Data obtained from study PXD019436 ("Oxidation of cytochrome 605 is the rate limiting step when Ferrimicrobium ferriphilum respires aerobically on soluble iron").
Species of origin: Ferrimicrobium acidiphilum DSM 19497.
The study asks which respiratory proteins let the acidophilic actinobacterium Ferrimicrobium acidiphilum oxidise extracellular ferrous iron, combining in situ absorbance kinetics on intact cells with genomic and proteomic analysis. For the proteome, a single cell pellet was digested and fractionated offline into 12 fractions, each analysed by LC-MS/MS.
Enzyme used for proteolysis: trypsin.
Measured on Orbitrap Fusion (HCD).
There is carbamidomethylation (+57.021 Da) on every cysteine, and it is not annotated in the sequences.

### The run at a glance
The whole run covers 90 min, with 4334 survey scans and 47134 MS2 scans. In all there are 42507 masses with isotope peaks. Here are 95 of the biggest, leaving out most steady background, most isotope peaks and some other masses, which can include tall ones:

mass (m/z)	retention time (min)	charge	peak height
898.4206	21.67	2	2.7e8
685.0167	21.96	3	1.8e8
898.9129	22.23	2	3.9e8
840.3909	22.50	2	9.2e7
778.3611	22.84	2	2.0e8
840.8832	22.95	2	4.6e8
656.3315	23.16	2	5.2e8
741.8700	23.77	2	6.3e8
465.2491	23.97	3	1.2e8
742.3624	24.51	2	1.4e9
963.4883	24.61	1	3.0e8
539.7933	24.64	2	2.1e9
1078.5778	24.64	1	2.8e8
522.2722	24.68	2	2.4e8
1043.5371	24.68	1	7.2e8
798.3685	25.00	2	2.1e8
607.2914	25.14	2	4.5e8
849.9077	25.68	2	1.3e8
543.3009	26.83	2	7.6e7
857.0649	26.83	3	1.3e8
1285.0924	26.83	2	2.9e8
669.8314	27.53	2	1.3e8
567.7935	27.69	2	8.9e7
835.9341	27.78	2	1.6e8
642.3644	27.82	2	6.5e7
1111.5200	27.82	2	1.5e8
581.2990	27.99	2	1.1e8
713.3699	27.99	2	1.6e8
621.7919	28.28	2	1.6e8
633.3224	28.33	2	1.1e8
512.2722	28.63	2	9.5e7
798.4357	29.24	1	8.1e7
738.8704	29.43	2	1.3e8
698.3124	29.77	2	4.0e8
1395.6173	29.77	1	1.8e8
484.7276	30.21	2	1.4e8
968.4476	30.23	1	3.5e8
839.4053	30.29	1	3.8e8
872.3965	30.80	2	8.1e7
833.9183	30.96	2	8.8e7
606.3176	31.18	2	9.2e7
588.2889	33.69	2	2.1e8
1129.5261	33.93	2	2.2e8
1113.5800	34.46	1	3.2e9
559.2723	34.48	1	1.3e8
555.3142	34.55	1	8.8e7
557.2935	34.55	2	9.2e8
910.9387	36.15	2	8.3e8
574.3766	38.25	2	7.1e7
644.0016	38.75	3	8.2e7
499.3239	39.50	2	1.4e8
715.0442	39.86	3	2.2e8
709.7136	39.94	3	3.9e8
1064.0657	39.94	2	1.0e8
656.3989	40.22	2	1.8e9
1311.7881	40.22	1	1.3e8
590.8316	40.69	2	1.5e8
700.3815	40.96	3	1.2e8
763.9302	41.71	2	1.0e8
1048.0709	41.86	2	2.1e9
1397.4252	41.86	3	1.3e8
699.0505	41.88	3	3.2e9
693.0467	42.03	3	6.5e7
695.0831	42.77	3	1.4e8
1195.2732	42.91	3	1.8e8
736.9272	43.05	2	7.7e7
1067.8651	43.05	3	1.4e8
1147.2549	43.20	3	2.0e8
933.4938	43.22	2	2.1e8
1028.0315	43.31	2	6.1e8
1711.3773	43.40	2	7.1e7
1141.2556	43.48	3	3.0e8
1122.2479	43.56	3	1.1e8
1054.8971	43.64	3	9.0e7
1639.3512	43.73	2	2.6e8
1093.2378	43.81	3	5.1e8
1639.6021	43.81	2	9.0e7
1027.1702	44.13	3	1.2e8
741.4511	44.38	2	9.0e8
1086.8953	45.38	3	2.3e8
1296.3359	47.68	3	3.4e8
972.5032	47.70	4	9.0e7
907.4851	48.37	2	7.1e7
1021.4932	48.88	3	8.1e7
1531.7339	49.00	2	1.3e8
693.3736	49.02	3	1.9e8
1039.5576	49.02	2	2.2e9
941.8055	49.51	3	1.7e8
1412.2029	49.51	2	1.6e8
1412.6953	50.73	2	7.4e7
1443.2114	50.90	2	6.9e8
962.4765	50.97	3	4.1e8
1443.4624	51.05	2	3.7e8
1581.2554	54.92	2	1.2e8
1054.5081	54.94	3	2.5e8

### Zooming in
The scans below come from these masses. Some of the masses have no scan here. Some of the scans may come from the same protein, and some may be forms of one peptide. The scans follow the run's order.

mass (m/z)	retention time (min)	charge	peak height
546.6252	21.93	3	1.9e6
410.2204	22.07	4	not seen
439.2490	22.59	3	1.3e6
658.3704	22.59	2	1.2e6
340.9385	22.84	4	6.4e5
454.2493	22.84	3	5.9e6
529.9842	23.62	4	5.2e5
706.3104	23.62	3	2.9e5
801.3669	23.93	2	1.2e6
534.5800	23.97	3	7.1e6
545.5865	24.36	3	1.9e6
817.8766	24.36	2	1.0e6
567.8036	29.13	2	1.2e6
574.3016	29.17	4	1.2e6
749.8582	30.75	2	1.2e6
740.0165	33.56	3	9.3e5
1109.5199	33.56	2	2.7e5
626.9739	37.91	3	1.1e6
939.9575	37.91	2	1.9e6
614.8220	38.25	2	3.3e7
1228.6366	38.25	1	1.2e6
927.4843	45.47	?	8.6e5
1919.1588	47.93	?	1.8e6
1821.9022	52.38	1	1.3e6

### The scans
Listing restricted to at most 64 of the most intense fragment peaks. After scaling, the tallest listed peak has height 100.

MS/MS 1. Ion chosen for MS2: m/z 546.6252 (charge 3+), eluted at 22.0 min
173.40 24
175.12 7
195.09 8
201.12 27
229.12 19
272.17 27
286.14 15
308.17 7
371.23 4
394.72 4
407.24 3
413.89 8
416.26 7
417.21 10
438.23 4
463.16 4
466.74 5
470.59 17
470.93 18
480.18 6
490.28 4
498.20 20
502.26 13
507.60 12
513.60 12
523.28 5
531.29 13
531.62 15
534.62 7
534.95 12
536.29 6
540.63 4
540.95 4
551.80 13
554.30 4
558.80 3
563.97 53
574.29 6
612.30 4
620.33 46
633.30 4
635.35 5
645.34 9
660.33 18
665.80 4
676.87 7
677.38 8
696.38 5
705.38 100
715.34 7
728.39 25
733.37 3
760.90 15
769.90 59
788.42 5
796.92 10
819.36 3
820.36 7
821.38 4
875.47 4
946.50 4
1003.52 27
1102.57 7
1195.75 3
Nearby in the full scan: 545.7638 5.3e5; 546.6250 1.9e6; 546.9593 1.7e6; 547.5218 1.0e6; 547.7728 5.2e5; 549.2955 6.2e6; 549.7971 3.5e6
Possible peptides:
#1 VEGIHVGASKEDQLR [0.99]
Source protein: Multifunctional 2-oxoglutarate metabolism enzyme (kgd, A0A0D8FS52)
Explained peaks:
175.12,y1+
201.12,a2+
229.12,b2+
286.14,b3+
308.17,GIH internal
394.72,y6++
407.24,GIHV internal
416.26,y3+
438.23,y7++
470.59,y13+++
470.93,y13+++ isotope
502.26,y9++
513.60,y14+++
531.29,y4+
536.29,b5+
540.63,parent-H2O+++
540.95,parent-NH3+++
551.80,y10++
554.30,b11++
620.33,y11++
635.35,b6+
660.33,y5+
676.87,y12++
677.38,y12++ isotope
696.38,y13-H2O++
705.38,y13++
760.90,y14-H2O++
769.90,y14++
788.42,y6+
875.47,y7+
946.50,y8+
1003.52,y9+
1102.57,y10+

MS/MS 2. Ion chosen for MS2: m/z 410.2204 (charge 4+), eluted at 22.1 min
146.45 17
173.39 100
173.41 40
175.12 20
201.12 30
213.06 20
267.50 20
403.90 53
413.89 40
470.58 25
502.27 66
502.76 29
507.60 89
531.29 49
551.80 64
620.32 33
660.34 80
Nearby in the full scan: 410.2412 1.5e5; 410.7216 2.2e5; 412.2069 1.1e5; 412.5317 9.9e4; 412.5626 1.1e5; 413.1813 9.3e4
Same neutral mass as scan 1, in a different charge state and at about the same time. The peaks in common include that scan's y1+, y4+, y5+, y9++, y10++, y11++ and y13+++.
Possible peptides:
#1 VEGIHVGASKEDQLR [0.99]
Source protein: Multifunctional 2-oxoglutarate metabolism enzyme (kgd, A0A0D8FS52)
Explained peaks:
175.12,y1+
201.12,a2+
413.89,y11+++
470.58,y13+++
502.27,y9++
531.29,y4+
551.80,y10++
620.32,y11++
660.34,y5+

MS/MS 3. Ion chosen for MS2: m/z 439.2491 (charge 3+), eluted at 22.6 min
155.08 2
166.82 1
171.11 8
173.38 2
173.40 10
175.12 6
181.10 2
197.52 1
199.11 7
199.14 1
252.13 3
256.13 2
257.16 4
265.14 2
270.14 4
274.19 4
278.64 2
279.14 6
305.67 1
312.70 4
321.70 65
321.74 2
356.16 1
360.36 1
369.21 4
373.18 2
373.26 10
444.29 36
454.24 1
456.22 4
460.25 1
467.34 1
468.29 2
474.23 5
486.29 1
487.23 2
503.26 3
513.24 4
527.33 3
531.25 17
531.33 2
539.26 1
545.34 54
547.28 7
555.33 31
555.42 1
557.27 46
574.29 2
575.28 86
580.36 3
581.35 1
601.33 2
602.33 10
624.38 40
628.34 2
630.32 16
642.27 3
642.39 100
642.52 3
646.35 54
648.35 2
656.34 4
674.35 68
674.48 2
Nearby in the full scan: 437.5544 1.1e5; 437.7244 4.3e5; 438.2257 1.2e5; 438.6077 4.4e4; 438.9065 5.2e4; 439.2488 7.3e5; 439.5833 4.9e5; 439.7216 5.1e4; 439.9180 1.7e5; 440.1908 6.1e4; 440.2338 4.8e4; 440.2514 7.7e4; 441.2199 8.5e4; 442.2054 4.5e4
Possible peptides:
#1 DRTTTVPTAVVR [0.99]
Source protein: Multifunctional 2-oxoglutarate metabolism enzyme (kgd, A0A0D8FS52)
Explained peaks:
171.11,AV internal
175.12,y1+
181.10,PT-H2O internal
199.11,PT internal
257.16,y2-NH3+
274.19,y2+
279.14,b5-H2O++
312.70,y6-H2O++
321.70,y6++
356.16,b3-NH3+
369.21,VPTA internal
373.26,y3+
444.29,y4+
456.22,b4-H2O+
460.25,RTTT internal
474.23,b4+
527.33,y5-H2O+
545.34,y5+
547.28,a5+
557.27,b5-H2O+
575.28,b5+
624.38,y6-H2O+
642.39,y6+
646.35,a6+
656.34,b6-H2O+
674.35,b6+

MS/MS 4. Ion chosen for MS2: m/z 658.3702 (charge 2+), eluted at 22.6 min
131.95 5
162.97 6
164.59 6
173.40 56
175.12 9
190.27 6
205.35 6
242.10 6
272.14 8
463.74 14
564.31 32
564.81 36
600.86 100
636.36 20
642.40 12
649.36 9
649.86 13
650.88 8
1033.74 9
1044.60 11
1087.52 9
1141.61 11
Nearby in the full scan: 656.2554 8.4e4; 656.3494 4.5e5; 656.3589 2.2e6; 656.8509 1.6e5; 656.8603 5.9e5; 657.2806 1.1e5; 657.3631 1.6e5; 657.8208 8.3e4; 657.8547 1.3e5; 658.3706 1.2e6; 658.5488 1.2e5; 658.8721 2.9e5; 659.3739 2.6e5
Possible peptides:
#1 DRTTTVPTAVVR [0.90]
Source protein: Multifunctional 2-oxoglutarate metabolism enzyme (kgd, A0A0D8FS52)
Explained peaks:
175.12,y1+
272.14,b2+
463.74,b9-NH3++
600.86,y11++
642.40,y6+
649.36,parent-H2O++
649.86,parent-NH3++
1044.60,y10+
1141.61,b11+

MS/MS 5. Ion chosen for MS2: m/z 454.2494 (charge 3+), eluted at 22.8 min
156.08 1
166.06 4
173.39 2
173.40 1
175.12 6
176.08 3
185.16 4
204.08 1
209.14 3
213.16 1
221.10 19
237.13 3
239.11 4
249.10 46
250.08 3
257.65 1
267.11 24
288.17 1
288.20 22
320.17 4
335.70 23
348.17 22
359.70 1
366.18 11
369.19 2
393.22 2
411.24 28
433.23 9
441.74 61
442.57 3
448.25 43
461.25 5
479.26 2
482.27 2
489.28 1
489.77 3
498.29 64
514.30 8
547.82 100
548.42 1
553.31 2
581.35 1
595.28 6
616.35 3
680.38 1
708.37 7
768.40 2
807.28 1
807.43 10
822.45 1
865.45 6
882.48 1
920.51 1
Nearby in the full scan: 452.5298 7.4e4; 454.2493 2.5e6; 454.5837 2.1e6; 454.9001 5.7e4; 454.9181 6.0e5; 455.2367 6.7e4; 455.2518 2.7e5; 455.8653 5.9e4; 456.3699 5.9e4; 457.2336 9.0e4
Possible peptides:
#1 EHVLPDRPEIR [0.99]
Source protein: Large ribosomal subunit protein uL30 (rpmD, A0A0D8FWZ1)
Explained peaks:
175.12,y1+
185.16,VL-CO internal
209.14,HV-CO internal
213.16,VL internal
237.13,HV internal
239.11,a2+
249.10,b2-H2O+
257.65,y4++
267.11,b2+
288.20,y2+
335.70,y5++
348.17,b3-H2O+
366.18,b3+
369.19,PDR internal
393.22,y6++
411.24,y10+++
433.23,y7-NH3++
441.74,y7++
448.25,parent-H2O+++
461.25,b4-H2O+
479.26,b4+
482.27,LPDR internal
489.28,y8-H2O++
489.77,y8-NH3++
498.29,y8++
514.30,y4+
547.82,y9++
595.28,PDRPE internal
616.35,y10++
708.37,PDRPEI internal
768.40,y6-NH3+
865.45,y7-NH3+
882.48,y7+

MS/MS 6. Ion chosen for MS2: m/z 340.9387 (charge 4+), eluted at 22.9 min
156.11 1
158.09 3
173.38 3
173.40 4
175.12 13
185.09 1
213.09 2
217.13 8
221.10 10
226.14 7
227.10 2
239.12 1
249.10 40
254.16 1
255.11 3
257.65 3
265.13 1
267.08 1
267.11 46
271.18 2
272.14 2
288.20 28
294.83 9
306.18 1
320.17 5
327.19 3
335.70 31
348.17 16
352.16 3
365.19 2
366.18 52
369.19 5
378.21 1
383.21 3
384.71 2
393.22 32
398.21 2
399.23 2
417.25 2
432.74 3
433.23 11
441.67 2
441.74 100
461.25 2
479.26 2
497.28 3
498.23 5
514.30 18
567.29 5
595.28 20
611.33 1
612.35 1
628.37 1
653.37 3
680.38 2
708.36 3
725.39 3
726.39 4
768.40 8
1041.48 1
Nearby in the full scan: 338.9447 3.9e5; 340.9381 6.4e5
Same neutral mass as scan 5, at another charge and at about the same time. Recurring here: scan 5's b4+, y1+, y2+, y4+, y4++, y5++, y6++ and y7++.
Possible peptides:
#1 EHVLPDRPEIR [0.99]
Source protein: Large ribosomal subunit protein uL30 (rpmD, A0A0D8FWZ1)
Explained peaks:
158.09,y1-NH3+
175.12,y1+
185.09,PD-CO internal
213.09,PD internal
227.10,PE internal
239.12,a2+
249.10,b2-H2O+
254.16,RP internal
257.65,y4++
267.11,b2+
271.18,y2-NH3+
272.14,DR internal
288.20,y2+
294.83,y7+++
327.19,y5-NH3++
335.70,y5++
348.17,b3-H2O+
365.19,RPE-H2O internal
366.18,b3+
369.19,PDR internal
383.21,RPE internal
384.71,y6-NH3++
393.22,y6++
399.23,y3-H2O+
417.25,y3+
432.74,y7-H2O++
433.23,y7-NH3++
441.74,y7++
461.25,b4-H2O+
479.26,b4+
497.28,y4-NH3+
498.23,DRPE internal
514.30,y4+
595.28,PDRPE internal
653.37,y5-NH3+
708.36,PDRPEI internal
768.40,y6-NH3+

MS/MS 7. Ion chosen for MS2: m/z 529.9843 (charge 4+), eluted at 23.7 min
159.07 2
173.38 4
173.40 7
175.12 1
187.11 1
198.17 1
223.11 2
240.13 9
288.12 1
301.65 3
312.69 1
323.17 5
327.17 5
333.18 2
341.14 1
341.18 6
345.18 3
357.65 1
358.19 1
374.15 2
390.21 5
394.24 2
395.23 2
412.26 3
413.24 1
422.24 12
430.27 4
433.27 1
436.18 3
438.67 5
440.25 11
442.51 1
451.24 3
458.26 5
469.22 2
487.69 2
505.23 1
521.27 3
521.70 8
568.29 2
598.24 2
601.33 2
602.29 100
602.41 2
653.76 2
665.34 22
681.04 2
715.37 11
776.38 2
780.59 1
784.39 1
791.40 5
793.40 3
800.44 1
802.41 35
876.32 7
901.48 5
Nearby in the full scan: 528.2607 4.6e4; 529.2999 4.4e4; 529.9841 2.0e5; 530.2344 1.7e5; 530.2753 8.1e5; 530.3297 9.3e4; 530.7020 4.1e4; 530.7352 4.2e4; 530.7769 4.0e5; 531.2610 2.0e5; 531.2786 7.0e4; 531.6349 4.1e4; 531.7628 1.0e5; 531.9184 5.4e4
Possible peptides:
#1 HGHNEGDEPSYTQPVMYR [0.90]
Source protein: Multifunctional 2-oxoglutarate metabolism enzyme (kgd, A0A0D8FS52)
Explained peaks:
175.12,y1+
288.12,b5++
333.18,y5++
374.15,b7++
438.67,b8++
469.22,y3+
521.70,b10-H2O++
568.29,y4+
653.76,b12-H2O++
665.34,y5+
776.38,y6-NH3+
793.40,y6+
876.32,b8+

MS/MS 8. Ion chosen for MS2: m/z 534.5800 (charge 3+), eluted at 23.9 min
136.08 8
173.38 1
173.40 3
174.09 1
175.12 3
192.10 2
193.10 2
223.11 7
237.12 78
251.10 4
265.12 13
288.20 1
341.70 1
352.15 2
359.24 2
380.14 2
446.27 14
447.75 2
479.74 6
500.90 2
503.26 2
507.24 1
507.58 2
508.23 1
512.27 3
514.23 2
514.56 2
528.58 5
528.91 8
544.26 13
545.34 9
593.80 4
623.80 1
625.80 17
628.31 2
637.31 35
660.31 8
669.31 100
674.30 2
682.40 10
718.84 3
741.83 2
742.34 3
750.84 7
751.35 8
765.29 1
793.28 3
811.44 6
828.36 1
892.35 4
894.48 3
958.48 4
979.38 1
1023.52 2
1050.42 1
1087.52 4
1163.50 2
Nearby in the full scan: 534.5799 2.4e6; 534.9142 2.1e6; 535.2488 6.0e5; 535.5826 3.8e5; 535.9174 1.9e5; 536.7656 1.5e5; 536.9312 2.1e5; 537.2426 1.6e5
Possible peptides:
#1 TYSYEM(ox)EHVSAIR [0.99]
Source protein: Molybdopterin synthase catalytic subunit 1 (moaE1, A0A0D8FUN6)
Explained peaks:
136.08,immonium Y
175.12,y1+
223.11,YS-CO internal
237.12,a2+
251.10,YS internal
265.12,b2+
288.20,y2+
341.70,y6++
352.15,b3+
359.24,y3+
380.14,SYE internal
446.27,y4+
447.75,y8-CH4SO++
479.74,y8++
500.90,y12+++
512.27,y9-CH4SO++
528.58,parent-H2O+++
528.91,parent-H2O+++ isotope
544.26,y9++
545.34,y5+
593.80,y10-CH4SO++
625.80,y10++
637.31,y11-CH4SO++
660.31,y11-H2O++
669.31,y11++
682.40,y6+
718.84,y12-CH4SO++
741.83,y12-H2O++
742.34,y12-H2O++ isotope
750.84,y12++
751.35,y12++ isotope
811.44,y7+
894.48,y8-CH4SO+
958.48,y8+
1023.52,y9-CH4SO+
1087.52,y9+

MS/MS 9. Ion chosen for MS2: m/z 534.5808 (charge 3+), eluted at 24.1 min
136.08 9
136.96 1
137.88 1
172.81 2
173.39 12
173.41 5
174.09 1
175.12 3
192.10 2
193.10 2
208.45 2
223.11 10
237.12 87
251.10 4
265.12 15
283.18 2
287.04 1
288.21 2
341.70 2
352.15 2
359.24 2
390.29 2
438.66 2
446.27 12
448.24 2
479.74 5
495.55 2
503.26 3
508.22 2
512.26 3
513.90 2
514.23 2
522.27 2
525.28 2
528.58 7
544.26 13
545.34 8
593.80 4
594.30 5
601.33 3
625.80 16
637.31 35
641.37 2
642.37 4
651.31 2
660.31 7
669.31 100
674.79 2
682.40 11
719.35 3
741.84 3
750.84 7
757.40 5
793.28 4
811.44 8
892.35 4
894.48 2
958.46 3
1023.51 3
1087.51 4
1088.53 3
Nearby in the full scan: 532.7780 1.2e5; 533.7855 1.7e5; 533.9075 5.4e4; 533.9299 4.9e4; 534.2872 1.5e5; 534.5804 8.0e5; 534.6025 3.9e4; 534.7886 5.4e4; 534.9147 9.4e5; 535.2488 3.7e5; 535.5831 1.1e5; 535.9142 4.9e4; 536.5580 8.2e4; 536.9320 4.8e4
Same precursor as scan 8 and at about the same time. Recurring here: that scan's y6++, y7+, y8++, y9+, y9++, y10++, y11++ and y12++.
Possible peptides:
#1 TYSYEM(ox)EHVSAIR [0.99]
Source protein: Molybdopterin synthase catalytic subunit 1 (moaE1, A0A0D8FUN6)
Explained peaks:
136.08,immonium Y
175.12,y1+
223.11,YS-CO internal
237.12,a2+
251.10,YS internal
265.12,b2+
288.21,y2+
341.70,y6++
352.15,b3+
359.24,y3+
446.27,y4+
479.74,y8++
512.26,y9-CH4SO++
528.58,parent-H2O+++
544.26,y9++
545.34,y5+
593.80,y10-CH4SO++
594.30,y10-CH4SO++ isotope
625.80,y10++
637.31,y11-CH4SO++
660.31,y11-H2O++
669.31,y11++
682.40,y6+
741.84,y12-H2O++
750.84,y12++
811.44,y7+
894.48,y8-CH4SO+
1087.51,y9+

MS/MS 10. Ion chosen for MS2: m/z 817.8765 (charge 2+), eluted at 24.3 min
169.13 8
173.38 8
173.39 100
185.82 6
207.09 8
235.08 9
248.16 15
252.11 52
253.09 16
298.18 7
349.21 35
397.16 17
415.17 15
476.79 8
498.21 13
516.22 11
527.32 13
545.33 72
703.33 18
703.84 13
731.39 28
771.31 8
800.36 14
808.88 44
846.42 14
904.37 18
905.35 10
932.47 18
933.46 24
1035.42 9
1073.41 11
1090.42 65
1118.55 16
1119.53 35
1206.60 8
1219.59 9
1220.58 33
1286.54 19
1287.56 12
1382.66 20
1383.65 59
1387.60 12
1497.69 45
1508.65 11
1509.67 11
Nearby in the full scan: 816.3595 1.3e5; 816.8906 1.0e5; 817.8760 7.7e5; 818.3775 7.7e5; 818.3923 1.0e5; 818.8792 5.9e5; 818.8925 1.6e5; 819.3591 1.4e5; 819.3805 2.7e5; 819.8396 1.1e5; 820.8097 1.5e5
Possible peptides:
#1 HNYTWSDGQ(deam)PVTTK [0.98]
Source protein: Bacterial extracellular solute-binding protein (FEAC_15970, A0A0D8FTR0)
Explained peaks:
235.08,b2-NH3+
248.16,y2+
252.11,b2+
298.18,PVT internal
349.21,y3+
397.16,b3-H2O+
415.17,b3+
498.21,b4-H2O+
516.22,b4+
527.32,y5-H2O+
545.33,y5+
731.39,y7+
808.88,parent-H2O++
846.42,y8+
904.37,b7+
933.46,y9+
1090.42,b9+
1119.53,y10+
1220.58,y11+
1286.54,b11+
1383.65,y12+
1387.60,b12+
1497.69,y13+

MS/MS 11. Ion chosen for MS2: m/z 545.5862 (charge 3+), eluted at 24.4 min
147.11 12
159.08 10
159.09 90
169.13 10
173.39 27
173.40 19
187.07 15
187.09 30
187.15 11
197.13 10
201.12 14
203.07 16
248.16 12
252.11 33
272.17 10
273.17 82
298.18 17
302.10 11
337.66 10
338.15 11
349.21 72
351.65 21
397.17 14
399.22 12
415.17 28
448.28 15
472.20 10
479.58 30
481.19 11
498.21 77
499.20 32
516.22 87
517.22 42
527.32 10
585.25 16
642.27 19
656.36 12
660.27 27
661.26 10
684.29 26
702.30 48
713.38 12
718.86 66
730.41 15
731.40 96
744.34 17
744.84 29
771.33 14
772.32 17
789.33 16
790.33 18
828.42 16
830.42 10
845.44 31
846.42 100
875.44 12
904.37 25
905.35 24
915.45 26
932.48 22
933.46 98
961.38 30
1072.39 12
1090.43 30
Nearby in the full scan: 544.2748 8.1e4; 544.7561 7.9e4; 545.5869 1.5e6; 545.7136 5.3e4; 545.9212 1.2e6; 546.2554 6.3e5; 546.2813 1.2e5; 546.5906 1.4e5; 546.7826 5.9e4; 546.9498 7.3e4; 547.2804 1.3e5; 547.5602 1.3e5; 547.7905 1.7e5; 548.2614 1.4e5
The same neutral mass as scan 10, in a different charge state and at about the same time. Shared peaks include that scan's b4+, b7+, b9+, y2+, y3+, y7+, y8+ and y9+.
Possible peptides:
#1 HNYTWSDGQ(deam)PVTTK [0.99]
Source protein: Bacterial extracellular solute-binding protein (FEAC_15970, A0A0D8FTR0)
Explained peaks:
147.11,y1+
159.08,GQ(deam)-CO internal
159.09,immonium W
169.13,PV-CO internal
187.07,GQ(deam) internal
197.13,PV internal
201.12,VT internal
203.07,SD internal
248.16,y2+
252.11,b2+
273.17,y5++
298.18,PVT internal
302.10,DGQ(deam) internal
349.21,y3+
351.65,b5++
397.17,b3-H2O+
399.22,PVTT internal
415.17,b3+
448.28,y4+
481.19,b8++
498.21,b4-H2O+
516.22,b4+
527.32,y5-H2O+
656.36,y6-H2O+
684.29,b5-H2O+
702.30,b5+
713.38,y7-H2O+
731.40,y7+
771.33,b6-H2O+
789.33,b6+
828.42,y8-H2O+
846.42,y8+
904.37,b7+
915.45,y9-H2O+
933.46,y9+
961.38,b8+
1090.43,b9+

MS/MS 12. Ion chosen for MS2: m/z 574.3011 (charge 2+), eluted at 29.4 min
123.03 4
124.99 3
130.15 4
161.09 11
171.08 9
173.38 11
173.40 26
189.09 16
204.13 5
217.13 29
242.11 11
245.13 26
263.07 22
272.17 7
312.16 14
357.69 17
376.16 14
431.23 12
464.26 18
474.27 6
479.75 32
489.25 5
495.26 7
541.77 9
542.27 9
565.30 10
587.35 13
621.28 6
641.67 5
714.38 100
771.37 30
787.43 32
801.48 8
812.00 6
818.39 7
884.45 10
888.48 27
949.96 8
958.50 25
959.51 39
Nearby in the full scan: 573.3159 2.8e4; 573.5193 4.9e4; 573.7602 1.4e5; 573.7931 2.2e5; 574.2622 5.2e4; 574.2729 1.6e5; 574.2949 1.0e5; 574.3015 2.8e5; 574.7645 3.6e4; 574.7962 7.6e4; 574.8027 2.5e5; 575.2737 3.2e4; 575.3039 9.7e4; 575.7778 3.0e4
Possible peptides:
#1 TSATAELDALR [0.99]
Source protein: Bacterial extracellular solute-binding protein (FEAC_15970, A0A0D8FTR0)
Explained peaks:
161.09,a2+
171.08,b2-H2O+
189.09,b2+
242.11,b3-H2O+
474.27,y4+
565.30,parent-H2O++
587.35,y5+
787.43,y7+
888.48,y8+
959.51,y9+

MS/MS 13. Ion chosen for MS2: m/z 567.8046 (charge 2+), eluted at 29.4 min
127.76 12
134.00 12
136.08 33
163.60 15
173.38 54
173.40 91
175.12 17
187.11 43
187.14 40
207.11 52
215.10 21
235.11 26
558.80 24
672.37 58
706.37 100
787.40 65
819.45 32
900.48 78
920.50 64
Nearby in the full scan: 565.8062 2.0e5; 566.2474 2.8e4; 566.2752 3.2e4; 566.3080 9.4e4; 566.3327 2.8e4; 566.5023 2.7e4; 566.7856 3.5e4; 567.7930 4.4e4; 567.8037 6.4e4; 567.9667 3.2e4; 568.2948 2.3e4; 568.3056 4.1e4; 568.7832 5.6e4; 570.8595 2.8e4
Possible peptides:
#1 DVTIETSLTR [0.90]
Source protein: Helicase IV (helD, A0A0D8FYP0)
Explained peaks:
175.12,y1+
187.11,a2+
215.10,b2+
558.80,parent-H2O++
706.37,y6+
819.45,y7+
920.50,y8+

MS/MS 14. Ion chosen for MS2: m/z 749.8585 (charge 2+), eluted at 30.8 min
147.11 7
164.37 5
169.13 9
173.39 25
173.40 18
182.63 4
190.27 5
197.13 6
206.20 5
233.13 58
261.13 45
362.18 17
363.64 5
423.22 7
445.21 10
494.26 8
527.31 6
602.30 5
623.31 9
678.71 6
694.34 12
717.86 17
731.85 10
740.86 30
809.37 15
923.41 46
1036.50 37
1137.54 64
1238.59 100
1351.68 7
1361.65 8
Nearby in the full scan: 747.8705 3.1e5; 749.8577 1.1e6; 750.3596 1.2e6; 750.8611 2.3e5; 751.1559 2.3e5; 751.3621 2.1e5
Possible peptides:
#1 M(ox)LTTLNDAEAFEK [0.99]
Source protein: Multifunctional 2-oxoglutarate metabolism enzyme (kgd, A0A0D8FS52)
Explained peaks:
147.11,y1+
197.13,b2-CH4SO+
233.13,a2+
261.13,b2+
362.18,b3+
423.22,y3+
445.21,b4-H2O+
494.26,y4+
623.31,y5+
694.34,y6+
717.86,parent-CH4SO++
740.86,parent-H2O++
809.37,y7+
923.41,y8+
1036.50,y9+
1137.54,y10+
1238.59,y11+
1351.68,y12+

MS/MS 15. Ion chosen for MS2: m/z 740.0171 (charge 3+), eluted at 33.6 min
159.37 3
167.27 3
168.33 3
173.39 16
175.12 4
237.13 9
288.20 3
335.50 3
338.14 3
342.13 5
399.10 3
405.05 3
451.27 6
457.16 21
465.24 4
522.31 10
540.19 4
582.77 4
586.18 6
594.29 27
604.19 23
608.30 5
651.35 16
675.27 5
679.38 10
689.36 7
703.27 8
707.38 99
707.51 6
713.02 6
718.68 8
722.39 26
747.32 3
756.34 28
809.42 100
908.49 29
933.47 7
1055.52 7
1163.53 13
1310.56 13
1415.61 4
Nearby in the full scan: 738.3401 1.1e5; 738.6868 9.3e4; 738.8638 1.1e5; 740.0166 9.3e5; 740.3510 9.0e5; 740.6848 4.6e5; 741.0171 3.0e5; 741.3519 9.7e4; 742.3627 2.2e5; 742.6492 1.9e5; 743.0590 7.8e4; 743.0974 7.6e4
Possible peptides:
#1 HVEVEIPEDDM(ox)VSAEAYLR [0.99]
Source protein: RsiG-like domain-containing protein (FEAC_04050, A0A0D8FWW6)
Explained peaks:
175.12,y1+
237.13,b2+
288.20,y2+
342.13,PED internal
451.27,y3+
457.16,PEDD internal
465.24,b4+
522.31,y4+
594.29,b5+
604.19,PEDDM(ox) internal
651.35,y5+
679.38,a6+
689.36,b6-H2O+
703.27,PEDDM(ox)V internal
707.38,b6+
718.68,parent-CH4SO+++
722.39,y6+
756.34,y13++
809.42,y7+
908.49,y8+
933.47,b8+
1055.52,y9+
1163.53,b10+
1310.56,b11+

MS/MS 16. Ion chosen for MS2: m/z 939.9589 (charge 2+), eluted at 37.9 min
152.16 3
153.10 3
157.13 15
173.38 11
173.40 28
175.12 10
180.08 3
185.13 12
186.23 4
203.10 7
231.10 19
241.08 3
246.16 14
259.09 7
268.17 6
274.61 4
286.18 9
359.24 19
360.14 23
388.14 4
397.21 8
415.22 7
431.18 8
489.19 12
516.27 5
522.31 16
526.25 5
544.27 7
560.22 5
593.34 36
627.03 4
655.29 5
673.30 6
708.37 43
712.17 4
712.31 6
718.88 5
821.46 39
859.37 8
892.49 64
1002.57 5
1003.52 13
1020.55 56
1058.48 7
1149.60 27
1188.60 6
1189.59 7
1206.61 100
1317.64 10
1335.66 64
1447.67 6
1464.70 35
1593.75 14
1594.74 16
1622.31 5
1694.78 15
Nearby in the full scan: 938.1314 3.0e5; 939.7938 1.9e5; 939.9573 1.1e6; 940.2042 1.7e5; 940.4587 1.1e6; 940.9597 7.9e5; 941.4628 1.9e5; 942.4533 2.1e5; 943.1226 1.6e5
Possible peptides:
#1 AITEEEGEQALDAYLAR [0.99]
Source protein: Multifunctional 2-oxoglutarate metabolism enzyme (kgd, A0A0D8FS52)
Explained peaks:
157.13,a2+
175.12,y1+
185.13,b2+
203.10,TE-CO internal
231.10,TE internal
241.08,EE-H2O internal
246.16,y2+
259.09,EE internal
268.17,b3-H2O+
286.18,b3+
359.24,y3+
360.14,TEE internal
388.14,EEE internal
397.21,b4-H2O+
415.22,b4+
489.19,TEEE internal
522.31,y4+
526.25,b5-H2O+
544.27,b5+
593.34,y5+
655.29,b6-H2O+
673.30,b6+
708.37,y6+
712.31,b7-H2O+
821.46,y7+
859.37,b8+
892.49,y8+
1003.52,y9-NH3+
1020.55,y9+
1058.48,b10+
1149.60,y10+
1188.60,y11-H2O+
1189.59,y11-NH3+
1206.61,y11+
1317.64,y12-H2O+
1335.66,y12+
1447.67,y13-NH3+
1464.70,y13+
1593.75,y14+
1694.78,y15+

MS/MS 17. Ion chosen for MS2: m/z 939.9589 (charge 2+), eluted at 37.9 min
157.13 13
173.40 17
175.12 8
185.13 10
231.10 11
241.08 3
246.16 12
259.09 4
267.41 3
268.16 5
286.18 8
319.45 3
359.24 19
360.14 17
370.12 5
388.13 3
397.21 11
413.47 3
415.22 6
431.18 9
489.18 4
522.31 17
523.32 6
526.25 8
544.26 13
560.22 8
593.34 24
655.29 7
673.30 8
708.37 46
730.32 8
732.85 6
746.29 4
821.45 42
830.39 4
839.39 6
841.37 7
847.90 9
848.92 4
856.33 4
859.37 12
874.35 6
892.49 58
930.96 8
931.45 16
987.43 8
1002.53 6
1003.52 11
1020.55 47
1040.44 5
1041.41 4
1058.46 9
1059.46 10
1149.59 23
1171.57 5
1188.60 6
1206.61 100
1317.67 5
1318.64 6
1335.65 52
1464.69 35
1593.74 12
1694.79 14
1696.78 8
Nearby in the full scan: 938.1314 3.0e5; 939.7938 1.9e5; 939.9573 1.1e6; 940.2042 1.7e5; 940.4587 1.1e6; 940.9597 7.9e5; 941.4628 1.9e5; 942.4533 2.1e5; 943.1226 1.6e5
The same precursor as scan 16 and at about the same time. The peaks in common include scan 16's y8+, y9+, y10+, y11+, y12+, y13+, y14+ and y15+.
Possible peptides:
#1 AITEEEGEQALDAYLAR [0.99]
Source protein: Multifunctional 2-oxoglutarate metabolism enzyme (kgd, A0A0D8FS52)
Explained peaks:
157.13,a2+
175.12,y1+
185.13,b2+
231.10,TE internal
246.16,y2+
259.09,EE internal
268.16,b3-H2O+
286.18,b3+
359.24,y3+
360.14,TEE internal
388.13,EEE internal
397.21,b4-H2O+
415.22,b4+
489.18,TEEE internal
522.31,y4+
526.25,b5-H2O+
544.26,b5+
593.34,y5+
655.29,b6-H2O+
673.30,b6+
708.37,y6+
730.32,b7+
732.85,y13++
821.45,y7+
839.39,y15-NH3++
847.90,y15++
859.37,b8+
892.49,y8+
930.96,parent-H2O++
931.45,parent-NH3++
987.43,b9+
1002.53,y9-H2O+
1003.52,y9-NH3+
1020.55,y9+
1058.46,b10+
1059.46,b10+ isotope
1149.59,y10+
1188.60,y11-H2O+
1206.61,y11+
1318.64,y12-NH3+
1335.65,y12+
1464.69,y13+
1593.74,y14+
1694.79,y15+

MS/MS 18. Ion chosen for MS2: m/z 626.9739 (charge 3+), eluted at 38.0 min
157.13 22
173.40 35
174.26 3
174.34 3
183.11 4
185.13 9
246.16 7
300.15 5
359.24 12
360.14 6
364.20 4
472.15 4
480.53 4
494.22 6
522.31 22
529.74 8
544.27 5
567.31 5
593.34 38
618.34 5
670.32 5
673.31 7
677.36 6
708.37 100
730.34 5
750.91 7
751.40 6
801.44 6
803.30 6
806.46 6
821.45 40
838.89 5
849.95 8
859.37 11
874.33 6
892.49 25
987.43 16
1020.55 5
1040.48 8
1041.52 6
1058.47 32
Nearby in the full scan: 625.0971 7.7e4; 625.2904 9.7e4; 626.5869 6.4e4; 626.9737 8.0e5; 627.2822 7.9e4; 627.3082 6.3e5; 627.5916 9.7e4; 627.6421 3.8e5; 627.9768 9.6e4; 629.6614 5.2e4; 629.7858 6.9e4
Same neutral mass as scan 16, at another charge and at about the same time. The peaks in common include that scan's y2+, y3+, y4+, y5+, y6+, y7+, y8+ and y9+.
Possible peptides:
#1 AITEEEGEQALDAYLAR [0.99]
Source protein: Multifunctional 2-oxoglutarate metabolism enzyme (kgd, A0A0D8FS52)
Explained peaks:
157.13,a2+
185.13,b2+
246.16,y2+
359.24,y3+
360.14,TEE internal
522.31,y4+
544.27,b5+
593.34,y5+
673.31,b6+
708.37,y6+
821.45,y7+
838.89,y15-H2O++
859.37,b8+
892.49,y8+
987.43,b9+
1020.55,y9+
1058.47,b10+

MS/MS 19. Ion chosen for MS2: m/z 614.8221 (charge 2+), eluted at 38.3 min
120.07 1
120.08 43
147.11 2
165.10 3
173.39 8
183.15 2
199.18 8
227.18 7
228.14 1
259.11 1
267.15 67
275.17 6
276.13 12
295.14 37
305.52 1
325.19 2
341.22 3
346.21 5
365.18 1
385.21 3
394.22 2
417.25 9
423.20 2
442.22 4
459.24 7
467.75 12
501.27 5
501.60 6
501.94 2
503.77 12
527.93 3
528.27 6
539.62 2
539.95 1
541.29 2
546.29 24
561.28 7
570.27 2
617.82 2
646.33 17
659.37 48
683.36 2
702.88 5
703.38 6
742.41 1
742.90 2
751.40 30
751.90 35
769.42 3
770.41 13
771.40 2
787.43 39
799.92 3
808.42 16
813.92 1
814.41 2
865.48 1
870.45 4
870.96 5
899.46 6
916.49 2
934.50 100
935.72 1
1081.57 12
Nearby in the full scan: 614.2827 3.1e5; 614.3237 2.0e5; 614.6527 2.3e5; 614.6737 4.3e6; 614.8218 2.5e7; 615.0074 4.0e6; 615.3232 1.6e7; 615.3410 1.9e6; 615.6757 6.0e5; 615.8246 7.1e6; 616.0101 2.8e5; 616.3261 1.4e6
Possible peptides:
#1 FFFQLEAAGAK [0.99]
Source protein: Bacterial extracellular solute-binding protein (FEAC_15970, A0A0D8FTR0)
Explained peaks:
120.08,immonium F
147.11,y1+
267.15,a2+
275.17,y3+
276.13,FQ internal
295.14,b2+
346.21,y4+
385.21,y8-H2O++
394.22,y8++
417.25,y5+
423.20,FFQ internal
442.22,b3+
459.24,y9-NH3++
467.75,y9++
528.27,y6-H2O+
541.29,y10++
546.29,y6+
570.27,b4+
659.37,y7+
683.36,b5+
769.42,y8-H2O+
770.41,y8-NH3+
787.43,y8+
916.49,y9-H2O+
934.50,y9+
1081.57,y10+

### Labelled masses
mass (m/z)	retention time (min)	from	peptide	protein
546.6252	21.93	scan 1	VEGIHVGASKEDQLR	kgd
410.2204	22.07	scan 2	VEGIHVGASKEDQLR	kgd
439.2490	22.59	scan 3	DRTTTVPTAVVR	kgd
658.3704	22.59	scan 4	DRTTTVPTAVVR	kgd
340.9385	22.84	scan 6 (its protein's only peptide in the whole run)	EHVLPDRPEIR	rpmD (rests on one peptide)
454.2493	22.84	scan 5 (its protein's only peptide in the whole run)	EHVLPDRPEIR	rpmD (rests on one peptide)
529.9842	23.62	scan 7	HGHNEGDEPSYTQPVMYR	kgd
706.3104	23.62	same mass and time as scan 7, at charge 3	HGHNEGDEPSYTQPVMYR	kgd
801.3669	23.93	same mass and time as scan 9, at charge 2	TYSYEM(ox)EHVSAIR	moaE1
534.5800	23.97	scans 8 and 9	TYSYEM(ox)EHVSAIR	moaE1
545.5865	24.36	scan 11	HNYTWSDGQ(deam)PVTTK	Bacterial extracellular solute-binding protein (A0A0D8FTR0)
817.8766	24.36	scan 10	HNYTWSDGQ(deam)PVTTK	Bacterial extracellular solute-binding protein (A0A0D8FTR0)
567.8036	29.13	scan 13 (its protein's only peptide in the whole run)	DVTIETSLTR	helD (rests on one peptide)
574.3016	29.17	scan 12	TSATAELDALR	Bacterial extracellular solute-binding protein (A0A0D8FTR0)
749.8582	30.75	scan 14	M(ox)LTTLNDAEAFEK	kgd
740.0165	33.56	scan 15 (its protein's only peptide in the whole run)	HVEVEIPEDDM(ox)VSAEAYLR	RsiG-like domain-containing protein (A0A0D8FWW6) (rests on one peptide)
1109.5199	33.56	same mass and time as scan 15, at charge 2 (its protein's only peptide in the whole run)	HVEVEIPEDDM(ox)VSAEAYLR	RsiG-like domain-containing protein (A0A0D8FWW6) (rests on one peptide)
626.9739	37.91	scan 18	AITEEEGEQALDAYLAR	kgd
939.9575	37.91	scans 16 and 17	AITEEEGEQALDAYLAR	kgd
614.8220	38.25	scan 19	FFFQLEAAGAK	Bacterial extracellular solute-binding protein (A0A0D8FTR0)
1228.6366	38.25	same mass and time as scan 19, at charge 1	FFFQLEAAGAK	Bacterial extracellular solute-binding protein (A0A0D8FTR0)
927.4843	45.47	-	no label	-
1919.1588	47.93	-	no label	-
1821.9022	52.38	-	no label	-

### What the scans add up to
- Scans 1, 2, 3, 4, 7, 14, 16, 17 and 18: 5 peptides of Multifunctional 2-oxoglutarate metabolism enzyme (kgd, A0A0D8FS52). These scans cover residues 530-557, 802-819, 840-856 and 1187-1198 of its 1289 residues.
- Scans 10, 11, 12 and 19: 3 peptides of Bacterial extracellular solute-binding protein (FEAC_15970, A0A0D8FTR0). These scans cover residues 149-162, 166-176 and 318-328 of its 637 residues.